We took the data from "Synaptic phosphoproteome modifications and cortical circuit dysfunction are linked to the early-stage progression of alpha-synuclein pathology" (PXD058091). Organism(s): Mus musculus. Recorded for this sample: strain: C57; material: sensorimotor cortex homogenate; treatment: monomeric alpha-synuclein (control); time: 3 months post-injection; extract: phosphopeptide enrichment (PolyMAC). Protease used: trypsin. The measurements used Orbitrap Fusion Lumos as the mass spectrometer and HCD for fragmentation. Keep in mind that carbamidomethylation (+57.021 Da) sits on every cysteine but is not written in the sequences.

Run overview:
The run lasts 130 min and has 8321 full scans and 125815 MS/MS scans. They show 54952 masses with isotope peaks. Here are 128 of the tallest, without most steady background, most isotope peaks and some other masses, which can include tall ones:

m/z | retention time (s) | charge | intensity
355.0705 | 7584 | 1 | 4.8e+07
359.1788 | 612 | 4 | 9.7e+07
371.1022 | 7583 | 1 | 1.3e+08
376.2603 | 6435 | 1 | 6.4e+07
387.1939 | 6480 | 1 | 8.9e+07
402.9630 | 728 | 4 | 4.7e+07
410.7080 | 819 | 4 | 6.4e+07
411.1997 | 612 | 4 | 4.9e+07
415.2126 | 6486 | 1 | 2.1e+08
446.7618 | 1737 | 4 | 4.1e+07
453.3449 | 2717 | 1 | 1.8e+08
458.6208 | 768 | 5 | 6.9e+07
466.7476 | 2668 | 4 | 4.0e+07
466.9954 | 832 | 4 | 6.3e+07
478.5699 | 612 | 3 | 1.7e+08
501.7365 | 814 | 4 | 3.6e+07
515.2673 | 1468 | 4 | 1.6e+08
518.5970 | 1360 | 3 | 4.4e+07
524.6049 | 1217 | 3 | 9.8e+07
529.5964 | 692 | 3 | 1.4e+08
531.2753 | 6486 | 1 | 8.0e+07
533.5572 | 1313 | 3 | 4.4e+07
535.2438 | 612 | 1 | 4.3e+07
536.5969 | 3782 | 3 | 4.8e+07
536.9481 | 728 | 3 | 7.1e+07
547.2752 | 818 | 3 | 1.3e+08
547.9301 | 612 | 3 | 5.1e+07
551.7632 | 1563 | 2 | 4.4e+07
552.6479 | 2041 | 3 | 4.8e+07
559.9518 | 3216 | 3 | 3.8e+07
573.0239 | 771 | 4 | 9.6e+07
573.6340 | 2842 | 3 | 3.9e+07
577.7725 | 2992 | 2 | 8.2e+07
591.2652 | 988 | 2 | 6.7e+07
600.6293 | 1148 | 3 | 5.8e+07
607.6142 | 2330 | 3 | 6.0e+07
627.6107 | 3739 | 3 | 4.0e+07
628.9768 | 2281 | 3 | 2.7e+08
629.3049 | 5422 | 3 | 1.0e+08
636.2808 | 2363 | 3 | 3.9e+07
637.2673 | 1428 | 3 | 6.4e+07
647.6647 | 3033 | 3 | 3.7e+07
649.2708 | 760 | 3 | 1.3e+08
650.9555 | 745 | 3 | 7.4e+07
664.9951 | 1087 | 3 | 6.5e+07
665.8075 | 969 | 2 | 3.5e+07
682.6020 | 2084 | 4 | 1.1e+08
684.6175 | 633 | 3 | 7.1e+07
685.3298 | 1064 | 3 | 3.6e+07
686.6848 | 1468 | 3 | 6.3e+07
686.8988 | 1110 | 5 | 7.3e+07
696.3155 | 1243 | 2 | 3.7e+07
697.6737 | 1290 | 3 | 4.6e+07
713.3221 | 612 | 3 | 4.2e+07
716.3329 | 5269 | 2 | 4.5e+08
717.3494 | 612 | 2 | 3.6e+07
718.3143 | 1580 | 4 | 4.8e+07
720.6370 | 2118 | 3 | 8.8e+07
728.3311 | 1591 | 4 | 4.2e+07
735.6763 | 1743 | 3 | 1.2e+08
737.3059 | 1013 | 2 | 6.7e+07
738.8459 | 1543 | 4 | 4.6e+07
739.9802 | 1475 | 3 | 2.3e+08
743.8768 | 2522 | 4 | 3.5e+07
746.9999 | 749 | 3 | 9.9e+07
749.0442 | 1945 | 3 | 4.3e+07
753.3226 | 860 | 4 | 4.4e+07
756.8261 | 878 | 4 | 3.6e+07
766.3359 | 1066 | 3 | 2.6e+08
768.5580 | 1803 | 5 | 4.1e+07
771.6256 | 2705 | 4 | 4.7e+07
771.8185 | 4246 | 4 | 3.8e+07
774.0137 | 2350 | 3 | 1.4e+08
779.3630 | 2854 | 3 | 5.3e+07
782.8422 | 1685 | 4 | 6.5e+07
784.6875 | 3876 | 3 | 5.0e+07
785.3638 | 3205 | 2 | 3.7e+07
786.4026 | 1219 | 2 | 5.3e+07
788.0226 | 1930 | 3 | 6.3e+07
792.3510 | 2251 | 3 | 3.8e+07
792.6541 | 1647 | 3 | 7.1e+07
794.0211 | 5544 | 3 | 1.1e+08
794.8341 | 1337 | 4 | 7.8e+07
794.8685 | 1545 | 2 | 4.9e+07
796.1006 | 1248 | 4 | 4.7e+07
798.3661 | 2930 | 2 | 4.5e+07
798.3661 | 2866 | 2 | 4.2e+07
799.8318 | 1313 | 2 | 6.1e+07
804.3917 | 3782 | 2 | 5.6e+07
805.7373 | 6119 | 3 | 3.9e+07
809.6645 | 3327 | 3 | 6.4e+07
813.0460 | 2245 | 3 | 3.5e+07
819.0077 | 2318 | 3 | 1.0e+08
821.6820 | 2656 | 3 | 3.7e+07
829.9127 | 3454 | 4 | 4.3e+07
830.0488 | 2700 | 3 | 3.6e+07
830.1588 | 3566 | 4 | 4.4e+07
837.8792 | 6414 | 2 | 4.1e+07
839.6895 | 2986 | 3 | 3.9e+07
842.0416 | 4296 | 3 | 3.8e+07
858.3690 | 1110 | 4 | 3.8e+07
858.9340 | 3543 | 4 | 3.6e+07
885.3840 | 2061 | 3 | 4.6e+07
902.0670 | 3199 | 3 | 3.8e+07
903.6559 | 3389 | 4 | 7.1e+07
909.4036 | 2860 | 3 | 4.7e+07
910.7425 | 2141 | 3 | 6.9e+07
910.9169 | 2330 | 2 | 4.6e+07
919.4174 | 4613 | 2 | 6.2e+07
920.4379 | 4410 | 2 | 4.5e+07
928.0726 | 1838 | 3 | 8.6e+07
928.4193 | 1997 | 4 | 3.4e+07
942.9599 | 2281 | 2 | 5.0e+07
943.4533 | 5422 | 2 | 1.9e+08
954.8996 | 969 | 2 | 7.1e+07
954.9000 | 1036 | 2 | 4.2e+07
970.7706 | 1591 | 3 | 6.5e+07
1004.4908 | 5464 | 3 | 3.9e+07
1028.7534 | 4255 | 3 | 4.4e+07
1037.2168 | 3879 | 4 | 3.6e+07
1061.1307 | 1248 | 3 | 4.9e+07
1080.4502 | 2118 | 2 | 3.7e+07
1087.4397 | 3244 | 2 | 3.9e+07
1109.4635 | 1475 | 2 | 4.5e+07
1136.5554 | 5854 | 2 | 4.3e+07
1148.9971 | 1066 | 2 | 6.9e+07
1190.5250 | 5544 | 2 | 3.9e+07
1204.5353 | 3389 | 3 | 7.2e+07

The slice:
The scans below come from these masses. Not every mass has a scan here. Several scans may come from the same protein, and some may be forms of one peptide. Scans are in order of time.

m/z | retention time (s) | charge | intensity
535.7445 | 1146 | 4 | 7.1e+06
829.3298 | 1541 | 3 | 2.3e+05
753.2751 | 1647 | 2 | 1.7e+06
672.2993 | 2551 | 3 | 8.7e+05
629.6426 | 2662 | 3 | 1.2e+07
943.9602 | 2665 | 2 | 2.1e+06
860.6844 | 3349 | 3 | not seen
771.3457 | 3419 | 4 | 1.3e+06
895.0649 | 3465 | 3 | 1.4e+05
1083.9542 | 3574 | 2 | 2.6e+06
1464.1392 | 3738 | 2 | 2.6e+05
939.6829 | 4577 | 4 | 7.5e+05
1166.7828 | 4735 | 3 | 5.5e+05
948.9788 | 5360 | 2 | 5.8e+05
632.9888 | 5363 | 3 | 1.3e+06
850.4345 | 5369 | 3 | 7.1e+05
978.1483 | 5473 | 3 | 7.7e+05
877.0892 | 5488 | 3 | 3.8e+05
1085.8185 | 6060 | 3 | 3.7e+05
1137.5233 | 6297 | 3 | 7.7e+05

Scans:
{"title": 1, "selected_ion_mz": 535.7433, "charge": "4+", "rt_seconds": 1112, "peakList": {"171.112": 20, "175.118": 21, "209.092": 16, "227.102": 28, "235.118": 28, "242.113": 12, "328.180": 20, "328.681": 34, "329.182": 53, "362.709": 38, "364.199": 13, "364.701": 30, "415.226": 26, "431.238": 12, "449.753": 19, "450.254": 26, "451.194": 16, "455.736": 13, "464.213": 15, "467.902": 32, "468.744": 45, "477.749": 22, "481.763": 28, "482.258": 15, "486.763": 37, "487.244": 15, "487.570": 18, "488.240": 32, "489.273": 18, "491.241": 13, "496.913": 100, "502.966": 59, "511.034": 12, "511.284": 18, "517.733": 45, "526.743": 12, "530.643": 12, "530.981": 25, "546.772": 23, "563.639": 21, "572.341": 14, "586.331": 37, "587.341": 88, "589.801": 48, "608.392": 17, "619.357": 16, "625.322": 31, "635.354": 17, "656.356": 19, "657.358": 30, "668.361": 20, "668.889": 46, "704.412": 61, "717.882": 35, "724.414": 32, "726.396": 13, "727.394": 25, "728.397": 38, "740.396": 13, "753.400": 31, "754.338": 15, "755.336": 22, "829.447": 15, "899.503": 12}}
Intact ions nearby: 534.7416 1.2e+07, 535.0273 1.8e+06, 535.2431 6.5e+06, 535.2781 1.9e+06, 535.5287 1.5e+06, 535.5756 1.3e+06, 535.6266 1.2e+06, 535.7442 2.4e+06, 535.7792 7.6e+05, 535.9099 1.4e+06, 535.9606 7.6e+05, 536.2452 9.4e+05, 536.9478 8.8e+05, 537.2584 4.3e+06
Likeliest peptide: unassigned

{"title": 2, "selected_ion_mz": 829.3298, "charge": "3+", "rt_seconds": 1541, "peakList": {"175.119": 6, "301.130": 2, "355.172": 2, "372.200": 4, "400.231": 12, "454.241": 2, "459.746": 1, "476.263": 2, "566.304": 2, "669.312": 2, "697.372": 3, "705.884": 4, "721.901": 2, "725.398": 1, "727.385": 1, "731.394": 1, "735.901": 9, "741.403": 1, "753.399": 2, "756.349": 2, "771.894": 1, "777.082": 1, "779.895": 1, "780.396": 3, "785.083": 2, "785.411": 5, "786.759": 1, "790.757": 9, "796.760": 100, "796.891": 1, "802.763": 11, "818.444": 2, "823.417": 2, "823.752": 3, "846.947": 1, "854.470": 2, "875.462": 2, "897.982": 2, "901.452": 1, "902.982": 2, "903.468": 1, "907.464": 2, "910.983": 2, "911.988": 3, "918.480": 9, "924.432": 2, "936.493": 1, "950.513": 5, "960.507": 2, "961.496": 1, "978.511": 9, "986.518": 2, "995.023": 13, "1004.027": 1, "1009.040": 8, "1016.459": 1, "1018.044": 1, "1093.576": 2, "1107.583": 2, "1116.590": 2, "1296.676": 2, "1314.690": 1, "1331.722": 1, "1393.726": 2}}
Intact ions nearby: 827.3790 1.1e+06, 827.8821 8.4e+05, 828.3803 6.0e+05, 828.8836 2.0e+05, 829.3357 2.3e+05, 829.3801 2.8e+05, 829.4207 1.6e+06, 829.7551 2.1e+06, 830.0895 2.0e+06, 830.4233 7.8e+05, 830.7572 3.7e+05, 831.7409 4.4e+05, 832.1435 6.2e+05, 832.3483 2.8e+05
Likeliest peptide: VSTGDTSPCGTEDSS(ph)PASPMHER isolated at M+1
Est. probability: 25%
Also possible: VSTGDTS(ph)PCGTEDSSPASPMHER isolated at M+1 (confidence 15%); VSTGDTSPCGTEDS(ph)SPASPMHER isolated at M+1 (confidence 5%)
Protein: Uncharacterized protein KIAA0930 homolog (Q3UE31), if the peptide is right
Peak assignments (top candidate):
175.119: y1
669.312: y5
756.349: y6
924.432: y8

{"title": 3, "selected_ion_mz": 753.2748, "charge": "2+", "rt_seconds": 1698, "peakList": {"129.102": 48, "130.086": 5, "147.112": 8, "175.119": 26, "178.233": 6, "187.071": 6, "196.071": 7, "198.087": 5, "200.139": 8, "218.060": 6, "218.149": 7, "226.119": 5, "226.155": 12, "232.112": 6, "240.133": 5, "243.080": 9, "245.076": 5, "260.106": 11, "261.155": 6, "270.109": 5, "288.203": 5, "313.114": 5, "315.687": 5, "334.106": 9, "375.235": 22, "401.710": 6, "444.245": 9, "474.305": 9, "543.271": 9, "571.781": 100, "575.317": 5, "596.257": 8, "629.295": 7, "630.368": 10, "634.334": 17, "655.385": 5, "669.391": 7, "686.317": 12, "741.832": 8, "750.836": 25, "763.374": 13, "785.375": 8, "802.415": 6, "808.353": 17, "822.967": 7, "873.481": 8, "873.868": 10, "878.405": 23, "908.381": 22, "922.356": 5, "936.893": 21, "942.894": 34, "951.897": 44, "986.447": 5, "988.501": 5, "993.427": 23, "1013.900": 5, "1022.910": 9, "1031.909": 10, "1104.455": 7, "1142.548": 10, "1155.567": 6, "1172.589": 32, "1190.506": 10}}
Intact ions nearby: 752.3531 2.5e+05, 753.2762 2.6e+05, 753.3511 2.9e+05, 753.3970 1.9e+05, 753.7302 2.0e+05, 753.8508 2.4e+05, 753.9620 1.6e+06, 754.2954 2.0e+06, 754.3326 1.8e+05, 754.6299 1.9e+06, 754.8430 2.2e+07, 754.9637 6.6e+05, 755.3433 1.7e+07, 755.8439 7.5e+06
Likeliest peptide: GCS(ph)QDDECVSLR
Est. probability: 99%
Protein: Disks large-associated protein 1 (Dlgap1, Q9D415)
Peak assignments:
175.119: y1
218.060: b2
288.203: y2
375.235: y3
474.305: y4
634.334: y5
763.374: y6
878.405: y7
993.427: y8
1104.455: y9-NH3
1190.506: y10-H3PO4

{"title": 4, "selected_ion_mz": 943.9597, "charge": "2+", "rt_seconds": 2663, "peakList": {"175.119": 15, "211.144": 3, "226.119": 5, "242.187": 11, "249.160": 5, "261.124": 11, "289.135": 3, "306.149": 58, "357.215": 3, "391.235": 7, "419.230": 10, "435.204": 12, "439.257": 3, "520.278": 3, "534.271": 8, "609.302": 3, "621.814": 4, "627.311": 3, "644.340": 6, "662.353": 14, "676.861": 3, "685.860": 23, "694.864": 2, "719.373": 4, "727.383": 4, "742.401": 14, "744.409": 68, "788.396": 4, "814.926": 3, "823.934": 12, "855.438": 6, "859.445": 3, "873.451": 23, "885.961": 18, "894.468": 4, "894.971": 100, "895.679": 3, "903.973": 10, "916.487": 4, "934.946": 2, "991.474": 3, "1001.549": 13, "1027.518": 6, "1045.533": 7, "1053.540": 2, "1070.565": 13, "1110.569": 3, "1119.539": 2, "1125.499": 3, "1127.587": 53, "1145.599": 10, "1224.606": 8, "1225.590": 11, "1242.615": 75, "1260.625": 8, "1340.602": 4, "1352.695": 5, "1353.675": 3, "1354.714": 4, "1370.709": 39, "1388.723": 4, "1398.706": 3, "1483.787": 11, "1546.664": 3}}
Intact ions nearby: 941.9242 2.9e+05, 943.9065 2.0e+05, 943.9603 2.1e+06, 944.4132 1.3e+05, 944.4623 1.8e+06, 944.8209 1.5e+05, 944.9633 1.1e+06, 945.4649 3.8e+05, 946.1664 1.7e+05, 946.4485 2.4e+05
Likeliest peptide: AAYLKDGS(ph)KEPIVEMR
Est. probability: 99%
Protein: Neural cell adhesion molecule 2 (Ncam2, O35136)
Peak assignments:
175.119: y1
211.144: int(PI)
242.187: int(LK)
289.135: y2-NH3
306.149: b3
357.215: int(LKD)
391.235: a4
419.230: b4
435.204: y3
439.257: int(EPIV)
520.278: int(YLKD)
534.271: y4
621.814: y11-H3PO4++
644.340: b6-H2O
662.353: b6
685.860: y12-H3PO4++
719.373: b7
727.383: y6-NH3
742.401: b14-H3PO4++
744.409: y6
788.396: b8-H3PO4
823.934: y14-H3PO4++
855.438: y7-H2O
859.445: y15-H3PO4++
873.451: y7
894.971: p-H3PO4++
916.487: b9-H3PO4
934.946: p-H2O++
1001.549: y8
1045.533: b10-H3PO4
1070.565: y9-H3PO4
1125.499: b10-H2O
1127.587: y10-H3PO4
1242.615: y11-H3PO4
1340.602: y11
1370.709: y12-H3PO4
1483.787: b14-H3PO4

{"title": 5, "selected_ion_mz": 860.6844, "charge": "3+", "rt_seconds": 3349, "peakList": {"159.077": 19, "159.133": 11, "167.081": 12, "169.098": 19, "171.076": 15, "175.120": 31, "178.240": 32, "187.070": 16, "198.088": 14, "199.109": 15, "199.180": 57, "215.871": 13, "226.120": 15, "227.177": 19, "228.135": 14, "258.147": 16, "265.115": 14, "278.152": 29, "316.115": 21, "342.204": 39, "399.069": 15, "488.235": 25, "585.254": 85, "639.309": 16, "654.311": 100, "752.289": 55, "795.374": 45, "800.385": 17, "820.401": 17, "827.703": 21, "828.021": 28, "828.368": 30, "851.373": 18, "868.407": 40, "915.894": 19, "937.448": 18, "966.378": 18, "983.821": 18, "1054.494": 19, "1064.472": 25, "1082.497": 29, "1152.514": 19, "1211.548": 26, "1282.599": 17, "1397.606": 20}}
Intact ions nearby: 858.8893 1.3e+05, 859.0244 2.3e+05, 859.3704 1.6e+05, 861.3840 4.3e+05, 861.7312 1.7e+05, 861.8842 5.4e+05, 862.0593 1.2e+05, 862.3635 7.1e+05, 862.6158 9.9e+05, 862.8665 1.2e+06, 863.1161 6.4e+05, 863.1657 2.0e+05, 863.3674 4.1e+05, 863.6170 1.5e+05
Likeliest peptide: unknown

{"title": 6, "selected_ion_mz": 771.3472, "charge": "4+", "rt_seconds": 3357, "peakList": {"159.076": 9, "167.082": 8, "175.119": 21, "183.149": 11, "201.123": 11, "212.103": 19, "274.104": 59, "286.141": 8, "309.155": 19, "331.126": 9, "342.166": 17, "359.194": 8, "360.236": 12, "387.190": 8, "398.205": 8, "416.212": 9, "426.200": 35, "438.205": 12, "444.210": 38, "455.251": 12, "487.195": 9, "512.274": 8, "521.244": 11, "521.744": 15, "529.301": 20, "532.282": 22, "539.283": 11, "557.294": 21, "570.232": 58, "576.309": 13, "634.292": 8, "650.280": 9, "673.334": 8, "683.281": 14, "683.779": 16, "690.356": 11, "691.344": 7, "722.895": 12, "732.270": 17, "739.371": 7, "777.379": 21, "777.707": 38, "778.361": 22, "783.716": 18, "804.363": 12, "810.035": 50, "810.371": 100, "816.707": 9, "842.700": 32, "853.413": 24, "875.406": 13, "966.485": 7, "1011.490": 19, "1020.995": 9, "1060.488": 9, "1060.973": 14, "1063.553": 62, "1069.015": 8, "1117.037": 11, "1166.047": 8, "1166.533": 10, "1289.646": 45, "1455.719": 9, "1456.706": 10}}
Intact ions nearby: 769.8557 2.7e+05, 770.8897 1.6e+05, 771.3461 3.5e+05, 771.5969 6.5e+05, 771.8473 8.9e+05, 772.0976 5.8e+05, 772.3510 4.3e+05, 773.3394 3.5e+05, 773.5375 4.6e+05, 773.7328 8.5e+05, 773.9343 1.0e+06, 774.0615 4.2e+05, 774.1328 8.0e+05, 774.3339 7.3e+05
Likeliest peptide: TGDLGIPPNPEDRS(ph)PS(ph)PEPIYNSEGKR
Est. probability: 99%
Protein: Splicing factor 1 (Sf1, Q64213)
Peak assignments:
159.076: b2
175.119: y1
274.104: b3
286.141: int(GDL)
309.155: int(PPN)
331.126: int(NSE)
359.194: a4
360.236: y3
387.190: b4
398.205: y10+++
416.212: a5
426.200: b5-H2O
444.210: b5
529.301: a6
532.282: y9++
539.283: b6-H2O
557.294: b6
576.309: y5
650.280: int(PPNPED)
673.334: y6-NH3
690.356: y6
842.700: y21+++
853.413: y7
1060.488: y18-H3PO4++
1063.553: y9
1289.646: y11
1455.719: y13-H3PO4

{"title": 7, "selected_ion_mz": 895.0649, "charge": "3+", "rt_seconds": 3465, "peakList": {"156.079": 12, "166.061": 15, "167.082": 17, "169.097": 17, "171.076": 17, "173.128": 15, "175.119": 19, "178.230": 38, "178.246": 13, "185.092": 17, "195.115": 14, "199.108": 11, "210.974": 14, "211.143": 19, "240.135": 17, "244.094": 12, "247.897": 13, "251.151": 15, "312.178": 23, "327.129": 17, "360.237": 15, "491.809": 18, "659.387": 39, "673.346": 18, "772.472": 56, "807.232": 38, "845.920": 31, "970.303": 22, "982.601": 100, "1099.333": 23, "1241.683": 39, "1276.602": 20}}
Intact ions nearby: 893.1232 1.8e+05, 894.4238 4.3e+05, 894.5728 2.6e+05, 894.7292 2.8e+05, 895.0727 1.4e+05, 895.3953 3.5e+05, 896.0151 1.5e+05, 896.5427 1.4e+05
Likeliest peptide: HGS(ph)GADSDYENTQSGDPLLGLEGKR
Est. probability: 50%
Also possible: HGSGADS(ph)DYENTQSGDPLLGLEGKR (confidence 35%)
Protein: ARF GTPase-activating protein GIT1 (Git1, Q68FF6)
Peak assignments (top candidate):
175.119: y1
211.143: int(PL)
244.094: int(EN)
360.237: y3
491.809: y9++
659.387: y6
772.472: y7
807.232: b8
970.303: b9
982.601: y9
1099.333: b10
1241.683: y12

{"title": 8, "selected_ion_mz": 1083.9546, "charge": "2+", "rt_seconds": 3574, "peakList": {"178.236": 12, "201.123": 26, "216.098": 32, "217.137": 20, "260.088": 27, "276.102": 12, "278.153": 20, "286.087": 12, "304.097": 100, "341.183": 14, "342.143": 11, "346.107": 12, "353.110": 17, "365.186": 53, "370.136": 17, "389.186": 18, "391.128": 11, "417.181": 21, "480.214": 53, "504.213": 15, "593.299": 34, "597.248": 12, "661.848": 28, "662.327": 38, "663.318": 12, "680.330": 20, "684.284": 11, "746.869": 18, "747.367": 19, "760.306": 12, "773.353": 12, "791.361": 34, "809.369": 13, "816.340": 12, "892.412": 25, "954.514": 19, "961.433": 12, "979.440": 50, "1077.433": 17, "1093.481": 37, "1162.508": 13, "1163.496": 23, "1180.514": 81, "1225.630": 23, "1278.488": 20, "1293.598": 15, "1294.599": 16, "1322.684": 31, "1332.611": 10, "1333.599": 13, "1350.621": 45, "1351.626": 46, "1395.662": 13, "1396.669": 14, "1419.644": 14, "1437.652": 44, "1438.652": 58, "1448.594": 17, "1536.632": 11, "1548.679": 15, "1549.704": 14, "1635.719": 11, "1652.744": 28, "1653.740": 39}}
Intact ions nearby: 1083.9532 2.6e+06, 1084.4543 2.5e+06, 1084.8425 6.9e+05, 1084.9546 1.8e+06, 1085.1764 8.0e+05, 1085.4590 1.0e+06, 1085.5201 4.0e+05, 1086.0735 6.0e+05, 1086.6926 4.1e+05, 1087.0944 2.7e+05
Likeliest peptide: GDMISQSGLSNST(ph)ESLDSMK
Est. probability: 65%
Also possible: GDMISQSGLSNSTES(ph)LDSMK (confidence 25%); GDMISQSGLSNS(ph)TESLDSMK (confidence 10%)
Protein: Disks large-associated protein 1 (Dlgap1, Q9D415)
Peak assignments (top candidate):
201.123: int(IS)
216.098: int(SQ)
276.102: a3
278.153: y2
286.087: b3-H2O
304.097: b3
365.186: y3
389.186: a4
417.181: b4
480.214: y4
504.213: b5
593.299: y5
680.330: y6
791.361: y7-H2O
809.369: y7
892.412: y8-H3PO4
979.440: y9-H3PO4
1093.481: y10-H3PO4
1180.514: y11-H3PO4
1278.488: y11
1293.598: y12-H3PO4
1294.599: y12-H3PO4 M+1
1350.621: y13-H3PO4
1351.626: y13-H3PO4 M+1
1437.652: y14-H3PO4
1438.652: y14-H3PO4 M+1
1448.594: y13
1652.744: y16-H3PO4
1653.740: y16-H3PO4 M+1

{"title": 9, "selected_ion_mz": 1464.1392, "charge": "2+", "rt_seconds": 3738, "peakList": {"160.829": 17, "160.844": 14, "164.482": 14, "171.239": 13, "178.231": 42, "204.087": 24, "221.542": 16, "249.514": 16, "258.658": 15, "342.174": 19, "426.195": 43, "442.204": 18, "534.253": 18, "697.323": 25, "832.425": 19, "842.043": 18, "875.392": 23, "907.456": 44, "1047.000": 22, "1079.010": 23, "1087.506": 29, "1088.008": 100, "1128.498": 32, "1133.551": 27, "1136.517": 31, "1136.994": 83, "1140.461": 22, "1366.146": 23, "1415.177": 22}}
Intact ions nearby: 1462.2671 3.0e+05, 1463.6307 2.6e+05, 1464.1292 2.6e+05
Likeliest peptide: T(ph)GDLGIPPNPEDRSPS(ph)PEPIYNSEGK isolated at M+1
Est. probability: 20%
Also possible: T(ph)GDLGIPPNPEDRS(ph)PSPEPIYNSEGK isolated at M+1 (confidence 20%); TGDLGIPPNPEDRS(ph)PS(ph)PEPIYNSEGK isolated at M+1 (confidence 20%)
Protein: Splicing factor 1 (Sf1, Q64213), if the peptide is right
Peak assignments (top candidate):
426.195: b5-H3PO4
534.253: y5
697.323: y6
907.456: y8
1133.551: y10
1136.517: y20-H2O++
1136.994: y20-NH3++

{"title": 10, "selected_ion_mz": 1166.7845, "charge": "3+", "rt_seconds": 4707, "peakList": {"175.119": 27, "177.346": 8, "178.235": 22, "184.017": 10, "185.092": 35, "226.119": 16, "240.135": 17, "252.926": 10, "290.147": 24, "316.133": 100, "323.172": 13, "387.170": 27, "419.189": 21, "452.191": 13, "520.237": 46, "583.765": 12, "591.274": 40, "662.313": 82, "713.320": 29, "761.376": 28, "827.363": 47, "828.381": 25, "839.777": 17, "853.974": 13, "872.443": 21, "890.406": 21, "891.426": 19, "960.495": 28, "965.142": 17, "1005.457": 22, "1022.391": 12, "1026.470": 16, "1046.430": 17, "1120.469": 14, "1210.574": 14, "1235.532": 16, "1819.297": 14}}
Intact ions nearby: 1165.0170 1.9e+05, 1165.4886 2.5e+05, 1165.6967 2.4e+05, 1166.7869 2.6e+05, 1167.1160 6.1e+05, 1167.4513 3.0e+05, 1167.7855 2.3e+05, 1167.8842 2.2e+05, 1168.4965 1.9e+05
Likeliest peptide: (ac)-AAMAPGGGGS(ph)GSGVNPFLSDS(ph)DEDDDEVAATEDR
Est. probability: 15%
Also possible: (ac)-AAMAPGGGGS(ph)GSGVNPFLS(ph)DSDEDDDEVAATEDR (confidence 15%); (ac)-AAMAPGGGGSGS(ph)GVNPFLSDS(ph)DEDDDEVAATEDR (confidence 15%); (ac)-AAMAPGGGGSGS(ph)GVNPFLS(ph)DSDEDDDEVAATEDR (confidence 15%)
Protein: RAB11-binding protein RELCH (Relch, Q148V7), if the peptide is right
Peak assignments (top candidate):
175.119: y1
185.092: b2
226.119: int(APG)
290.147: y2
316.133: b3
387.170: b4
419.189: y3
520.237: y4
591.274: y5
662.313: y6
761.376: y7
1005.457: y9
1120.469: y10

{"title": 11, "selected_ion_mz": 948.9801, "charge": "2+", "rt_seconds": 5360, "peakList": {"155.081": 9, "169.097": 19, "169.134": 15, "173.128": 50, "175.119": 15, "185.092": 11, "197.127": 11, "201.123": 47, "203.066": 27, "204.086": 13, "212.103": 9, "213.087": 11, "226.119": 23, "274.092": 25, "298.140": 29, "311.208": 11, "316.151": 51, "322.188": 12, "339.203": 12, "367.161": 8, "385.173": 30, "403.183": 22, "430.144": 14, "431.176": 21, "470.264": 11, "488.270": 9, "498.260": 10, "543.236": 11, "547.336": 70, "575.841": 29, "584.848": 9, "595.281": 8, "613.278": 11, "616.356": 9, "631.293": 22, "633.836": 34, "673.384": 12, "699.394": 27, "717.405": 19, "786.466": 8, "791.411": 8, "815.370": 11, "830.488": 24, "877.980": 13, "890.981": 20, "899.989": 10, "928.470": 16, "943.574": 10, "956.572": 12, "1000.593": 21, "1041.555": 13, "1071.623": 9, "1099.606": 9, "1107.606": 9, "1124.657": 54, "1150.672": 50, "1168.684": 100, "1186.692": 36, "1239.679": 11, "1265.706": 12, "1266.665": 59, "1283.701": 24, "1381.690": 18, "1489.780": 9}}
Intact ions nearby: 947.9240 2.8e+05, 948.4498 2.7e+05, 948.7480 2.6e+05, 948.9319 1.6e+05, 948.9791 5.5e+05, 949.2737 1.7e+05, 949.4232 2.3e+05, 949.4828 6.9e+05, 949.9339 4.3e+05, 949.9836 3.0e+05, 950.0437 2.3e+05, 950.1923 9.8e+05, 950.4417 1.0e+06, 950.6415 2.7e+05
Likeliest peptide: SLDSLDPAGLLTS(ph)PKFR
Est. probability: 98%
Protein: Disks large-associated protein 1 (Dlgap1, Q9D415)
Peak assignments:
169.097: int(PA)
173.128: a2
175.119: y1
185.092: int(DP-CO)
201.123: b2
203.066: int(DS)
213.087: int(DP)
226.119: int(PAG)
298.140: b3-H2O
316.151: b3
322.188: y2
339.203: int(PAGL)
385.173: b4-H2O
403.183: b4
431.176: int(DSLD)
498.260: b5-H2O
547.336: y4
584.848: y11-H3PO4++
613.278: b6-H2O
616.356: y5-H3PO4
631.293: b6
633.836: y11++
717.405: y6-H3PO4
791.411: y14++
830.488: y7-H3PO4
899.989: p-H3PO4++
928.470: y7
943.574: y8-H3PO4
1000.593: y9-H3PO4
1041.555: y8
1071.623: y10-H3PO4
1168.684: y11-H3PO4
1266.665: y11
1283.701: y12-H3PO4
1381.690: y12

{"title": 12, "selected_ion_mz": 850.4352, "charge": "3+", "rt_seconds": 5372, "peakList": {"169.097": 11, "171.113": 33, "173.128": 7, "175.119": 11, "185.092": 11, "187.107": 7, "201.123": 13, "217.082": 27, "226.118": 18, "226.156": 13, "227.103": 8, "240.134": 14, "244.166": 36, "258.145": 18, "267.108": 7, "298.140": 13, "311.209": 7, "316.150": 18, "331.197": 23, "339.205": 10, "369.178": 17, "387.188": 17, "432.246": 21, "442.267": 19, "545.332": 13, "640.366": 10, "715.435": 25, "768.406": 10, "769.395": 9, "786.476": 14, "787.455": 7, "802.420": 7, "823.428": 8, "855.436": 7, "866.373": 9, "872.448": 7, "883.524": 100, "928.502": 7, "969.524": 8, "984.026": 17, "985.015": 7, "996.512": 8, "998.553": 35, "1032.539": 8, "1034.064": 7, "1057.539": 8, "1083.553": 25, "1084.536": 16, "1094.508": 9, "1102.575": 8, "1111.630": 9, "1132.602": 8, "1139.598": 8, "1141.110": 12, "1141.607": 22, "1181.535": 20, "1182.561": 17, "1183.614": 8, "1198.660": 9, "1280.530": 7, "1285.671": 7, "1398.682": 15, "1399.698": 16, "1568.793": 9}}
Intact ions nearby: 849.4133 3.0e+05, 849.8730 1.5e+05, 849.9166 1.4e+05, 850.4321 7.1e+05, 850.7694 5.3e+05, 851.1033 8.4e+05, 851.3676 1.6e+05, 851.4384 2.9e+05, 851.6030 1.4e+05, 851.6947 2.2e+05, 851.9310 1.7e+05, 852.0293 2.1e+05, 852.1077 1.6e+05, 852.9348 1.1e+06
Likeliest peptide: AVSEVSINRS(ph)LDSLDPAGLLTSPK
Est. probability: 50%
Also possible: AVSEVS(ph)INRSLDSLDPAGLLTSPK (confidence 40%); AVSEVSINRSLDS(ph)LDPAGLLTSPK (confidence 5%)
Protein: Disks large-associated protein 1 (Dlgap1, Q9D415)
Peak assignments (top candidate):
169.097: int(PA)
171.113: b2
173.128: int(SI-CO)
185.092: int(SP)
187.107: int(VS)
201.123: int(SI)
217.082: int(SE)
226.118: int(PAG)
226.156: y2-H2O
240.134: b3-H2O
244.166: y2
258.145: b3
298.140: int(VSE-H2O)
316.150: int(VSE)
331.197: y3
339.205: int(PAGL)
369.178: b4-H2O
387.188: b4
432.246: y4
442.267: y9++
545.332: y5
715.435: y7
786.476: y8
883.524: y9
998.553: y10
1111.630: y11
1141.110: y22-H3PO4++
1141.607: y22-H3PO4++ M+1
1198.660: y12
1568.793: b15-H3PO4

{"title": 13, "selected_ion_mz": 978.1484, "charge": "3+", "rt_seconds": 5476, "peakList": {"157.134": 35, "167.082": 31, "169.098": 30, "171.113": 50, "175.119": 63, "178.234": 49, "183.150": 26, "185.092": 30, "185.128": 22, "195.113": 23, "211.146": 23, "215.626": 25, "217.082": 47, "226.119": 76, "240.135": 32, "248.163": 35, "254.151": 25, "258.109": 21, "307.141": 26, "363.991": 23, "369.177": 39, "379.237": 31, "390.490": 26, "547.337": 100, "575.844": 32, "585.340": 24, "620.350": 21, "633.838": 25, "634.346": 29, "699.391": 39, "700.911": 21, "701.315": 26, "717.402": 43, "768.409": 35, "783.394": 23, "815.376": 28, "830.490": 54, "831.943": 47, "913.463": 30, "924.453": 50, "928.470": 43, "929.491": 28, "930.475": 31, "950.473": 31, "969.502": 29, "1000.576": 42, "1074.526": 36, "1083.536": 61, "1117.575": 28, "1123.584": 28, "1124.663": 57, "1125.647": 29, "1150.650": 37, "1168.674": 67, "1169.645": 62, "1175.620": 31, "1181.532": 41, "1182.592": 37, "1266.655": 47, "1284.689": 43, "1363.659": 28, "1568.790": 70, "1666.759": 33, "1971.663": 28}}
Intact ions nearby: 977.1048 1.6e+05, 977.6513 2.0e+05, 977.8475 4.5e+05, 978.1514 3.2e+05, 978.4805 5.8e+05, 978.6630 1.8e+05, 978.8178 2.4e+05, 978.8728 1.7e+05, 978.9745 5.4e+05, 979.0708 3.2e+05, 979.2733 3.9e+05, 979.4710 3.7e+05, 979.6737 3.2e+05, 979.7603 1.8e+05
Likeliest peptide: AVS(ph)EVSINRSLDSLDPAGLLTS(ph)PKFR
Est. probability: 45%
Also possible: AVSEVS(ph)INRSLDSLDPAGLLTS(ph)PKFR (confidence 20%); AVSEVSINRS(ph)LDSLDPAGLLTS(ph)PKFR (confidence 10%); AVSEVSINRSLDS(ph)LDPAGLLTS(ph)PKFR (confidence 10%)
Protein: Disks large-associated protein 1 (Dlgap1, Q9D415)
Peak assignments (top candidate):
171.113: b2
175.119: y1
226.119: int(PAG)
240.135: b3-H3PO4
369.177: b4-H3PO4
547.337: y4
633.838: y11++
634.346: y11++ M+1
717.402: y6-H3PO4
815.376: y6
830.490: y7-H3PO4
928.470: y7
1000.576: y9-H3PO4
1168.674: y11-H3PO4
1266.655: y11
1363.659: y12-H2O
1568.790: b15-H3PO4
1666.759: b15

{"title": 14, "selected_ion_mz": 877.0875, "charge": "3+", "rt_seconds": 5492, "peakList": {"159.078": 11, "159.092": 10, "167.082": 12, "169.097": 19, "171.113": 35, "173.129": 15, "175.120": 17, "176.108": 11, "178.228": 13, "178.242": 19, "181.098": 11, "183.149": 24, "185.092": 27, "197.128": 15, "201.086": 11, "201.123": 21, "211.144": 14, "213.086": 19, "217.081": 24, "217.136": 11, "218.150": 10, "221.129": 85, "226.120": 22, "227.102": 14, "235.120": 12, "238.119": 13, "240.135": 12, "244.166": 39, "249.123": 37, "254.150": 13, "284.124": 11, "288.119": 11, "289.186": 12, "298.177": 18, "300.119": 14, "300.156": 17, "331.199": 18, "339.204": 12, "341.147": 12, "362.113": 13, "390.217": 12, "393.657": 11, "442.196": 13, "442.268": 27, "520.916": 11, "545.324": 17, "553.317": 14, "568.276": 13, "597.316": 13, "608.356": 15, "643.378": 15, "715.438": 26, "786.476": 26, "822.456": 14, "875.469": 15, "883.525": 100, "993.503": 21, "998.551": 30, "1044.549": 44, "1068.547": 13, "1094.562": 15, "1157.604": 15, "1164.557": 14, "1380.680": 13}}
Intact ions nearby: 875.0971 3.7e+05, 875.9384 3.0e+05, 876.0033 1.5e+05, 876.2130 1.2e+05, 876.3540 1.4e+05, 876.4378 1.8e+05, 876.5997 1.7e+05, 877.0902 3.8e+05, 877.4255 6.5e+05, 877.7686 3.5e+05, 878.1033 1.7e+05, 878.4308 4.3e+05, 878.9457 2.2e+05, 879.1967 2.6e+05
Likeliest peptide: AVS(ph)EVS(ph)INRSLDSLDPAGLLTSPK
Est. probability: 25%
Also possible: AVSEVS(ph)INRSLDS(ph)LDPAGLLTSPK (confidence 20%); AVS(ph)EVSINRSLDS(ph)LDPAGLLTSPK (confidence 15%); AVSEVS(ph)INRS(ph)LDSLDPAGLLTSPK (confidence 10%)
Protein: Disks large-associated protein 1 (Dlgap1, Q9D415), if the peptide is right
Peak assignments (top candidate):
171.113: b2
226.120: int(PAG)
240.135: b3-H3PO4
244.166: y2
284.124: int(DPA)
331.199: y3
339.204: int(PAGL)
341.147: int(DPAG)
442.268: y9++
545.324: y5
715.438: y7
786.476: y8
883.525: y9
998.551: y10

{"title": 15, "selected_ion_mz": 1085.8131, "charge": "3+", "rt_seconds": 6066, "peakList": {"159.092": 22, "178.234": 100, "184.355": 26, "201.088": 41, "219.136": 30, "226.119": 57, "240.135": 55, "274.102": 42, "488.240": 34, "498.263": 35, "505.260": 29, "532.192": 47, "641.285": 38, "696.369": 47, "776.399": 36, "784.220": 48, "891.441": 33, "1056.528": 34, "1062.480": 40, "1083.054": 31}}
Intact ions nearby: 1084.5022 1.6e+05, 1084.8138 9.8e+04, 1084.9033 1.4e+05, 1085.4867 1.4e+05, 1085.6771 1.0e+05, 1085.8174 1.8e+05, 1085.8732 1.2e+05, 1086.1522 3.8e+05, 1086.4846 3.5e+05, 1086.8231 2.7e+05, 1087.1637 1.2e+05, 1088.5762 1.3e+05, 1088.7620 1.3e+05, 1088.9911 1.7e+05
Likeliest peptide: SDAEEVDFAGWLCS(ph)TIGLN(deam)QPSTPTHAASI
Est. probability: 20%
Also possible: SDAEEVDFAGWLCSTIGLNQPST(ph)PTHAASI isolated at M+1 (confidence 15%); SDAEEVDFAGWLCSTIGLNQPS(ph)TPTHAASI isolated at M+1 (confidence 5%); SDAEEVDFAGWLCST(ph)IGLNQPSTPTHAASI isolated at M+1 (confidence 5%)
Protein: Dual specificity mitogen-activated protein kinase kinase 1 (Map2k1, P31938), if the peptide is right
Peak assignments (top candidate):
159.092: Imm-W
219.136: y2
274.102: b3
498.263: y5
532.192: b5
696.369: y7

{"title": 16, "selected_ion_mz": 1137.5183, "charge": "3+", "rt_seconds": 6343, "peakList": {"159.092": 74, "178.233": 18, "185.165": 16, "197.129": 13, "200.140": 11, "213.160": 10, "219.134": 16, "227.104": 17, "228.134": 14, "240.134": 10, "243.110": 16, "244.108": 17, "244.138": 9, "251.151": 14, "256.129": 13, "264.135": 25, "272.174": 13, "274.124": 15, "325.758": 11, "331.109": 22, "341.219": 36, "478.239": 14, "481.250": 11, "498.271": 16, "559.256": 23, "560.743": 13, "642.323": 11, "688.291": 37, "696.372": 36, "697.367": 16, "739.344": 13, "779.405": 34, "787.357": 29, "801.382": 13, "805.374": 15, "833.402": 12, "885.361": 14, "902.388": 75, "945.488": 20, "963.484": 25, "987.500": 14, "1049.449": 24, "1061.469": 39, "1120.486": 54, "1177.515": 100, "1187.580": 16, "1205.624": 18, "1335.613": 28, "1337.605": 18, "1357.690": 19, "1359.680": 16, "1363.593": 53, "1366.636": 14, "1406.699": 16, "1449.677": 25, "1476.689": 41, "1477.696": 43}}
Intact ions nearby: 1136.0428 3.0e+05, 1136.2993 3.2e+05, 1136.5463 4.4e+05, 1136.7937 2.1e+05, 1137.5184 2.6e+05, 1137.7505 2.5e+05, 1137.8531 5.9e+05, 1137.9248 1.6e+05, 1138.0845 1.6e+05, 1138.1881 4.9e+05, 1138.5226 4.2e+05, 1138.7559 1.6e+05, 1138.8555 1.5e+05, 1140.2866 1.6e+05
Likeliest peptide: RSDAEEVDFAGWLCSTIGLNQPST(ph)PTHAASI
Est. probability: 95%
Protein: Dual specificity mitogen-activated protein kinase kinase 1 (Map2k1, P31938)
Peak assignments:
159.092: Imm-W
200.140: int(LN-CO)
219.134: y2
228.134: int(LN)
243.110: int(NQ)
244.108: int(GW)
244.138: b2
274.124: int(LC)
478.239: int(PTHAA)
498.271: y5
559.256: b5
560.743: b10++
688.291: b6
696.372: y7
779.405: y8-H3PO4
787.357: b7
885.361: b8-NH3
902.388: b8
963.484: y10-H3PO4
1049.449: b9
1061.469: y10
1120.486: b10
1177.515: b11
1363.593: b12
1476.689: b13
1477.696: y28-H3PO4++

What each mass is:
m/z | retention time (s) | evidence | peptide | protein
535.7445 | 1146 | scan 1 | no label | -
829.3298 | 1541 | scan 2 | VSTGDTSPCGTEDSS(ph)PASPMHER isolated at M+1 (only a guess) | Uncharacterized protein KIAA0930 homolog (Q3UE31), if the peptide is right
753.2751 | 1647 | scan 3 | GCS(ph)QDDECVSLR | Dlgap1
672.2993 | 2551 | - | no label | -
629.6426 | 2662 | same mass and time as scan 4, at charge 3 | AAYLKDGS(ph)KEPIVEMR | Ncam2
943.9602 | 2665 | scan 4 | AAYLKDGS(ph)KEPIVEMR | Ncam2
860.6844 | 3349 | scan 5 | no label | -
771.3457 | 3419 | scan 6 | TGDLGIPPNPEDRS(ph)PS(ph)PEPIYNSEGKR | Sf1
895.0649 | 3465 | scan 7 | HGS(ph)GADSDYENTQSGDPLLGLEGKR (site uncertain) | Git1
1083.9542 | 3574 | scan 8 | GDMISQSGLSNST(ph)ESLDSMK (site uncertain) | Dlgap1
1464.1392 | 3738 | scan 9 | T(ph)GDLGIPPNPEDRSPS(ph)PEPIYNSEGK isolated at M+1 (only a guess) | Sf1, if the peptide is right
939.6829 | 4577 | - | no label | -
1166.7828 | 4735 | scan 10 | (ac)-AAMAPGGGGS(ph)GSGVNPFLSDS(ph)DEDDDEVAATEDR (only a guess) | Relch, if the peptide is right
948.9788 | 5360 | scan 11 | SLDSLDPAGLLTS(ph)PKFR | Dlgap1
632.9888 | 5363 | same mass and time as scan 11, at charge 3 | SLDSLDPAGLLTS(ph)PKFR | Dlgap1
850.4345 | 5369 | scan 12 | AVSEVSINRS(ph)LDSLDPAGLLTSPK (site uncertain) | Dlgap1
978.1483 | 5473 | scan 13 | AVS(ph)EVSINRSLDSLDPAGLLTS(ph)PKFR (site uncertain) | Dlgap1
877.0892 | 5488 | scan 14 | AVS(ph)EVS(ph)INRSLDSLDPAGLLTSPK (only a guess) | Dlgap1, if the peptide is right
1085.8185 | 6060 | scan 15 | SDAEEVDFAGWLCS(ph)TIGLN(deam)QPSTPTHAASI (only a guess) | Map2k1, if the peptide is right
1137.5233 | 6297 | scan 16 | RSDAEEVDFAGWLCSTIGLNQPST(ph)PTHAASI | Map2k1

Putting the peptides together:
- Scans 3, 8, 11, 12 and 13: 5 peptides of Disks large-associated protein 1 (Dlgap1, Q9D415). These scans cover residues 416-441, 507-518 and 594-613 of its 992 residues. Scan 14 may belong here too.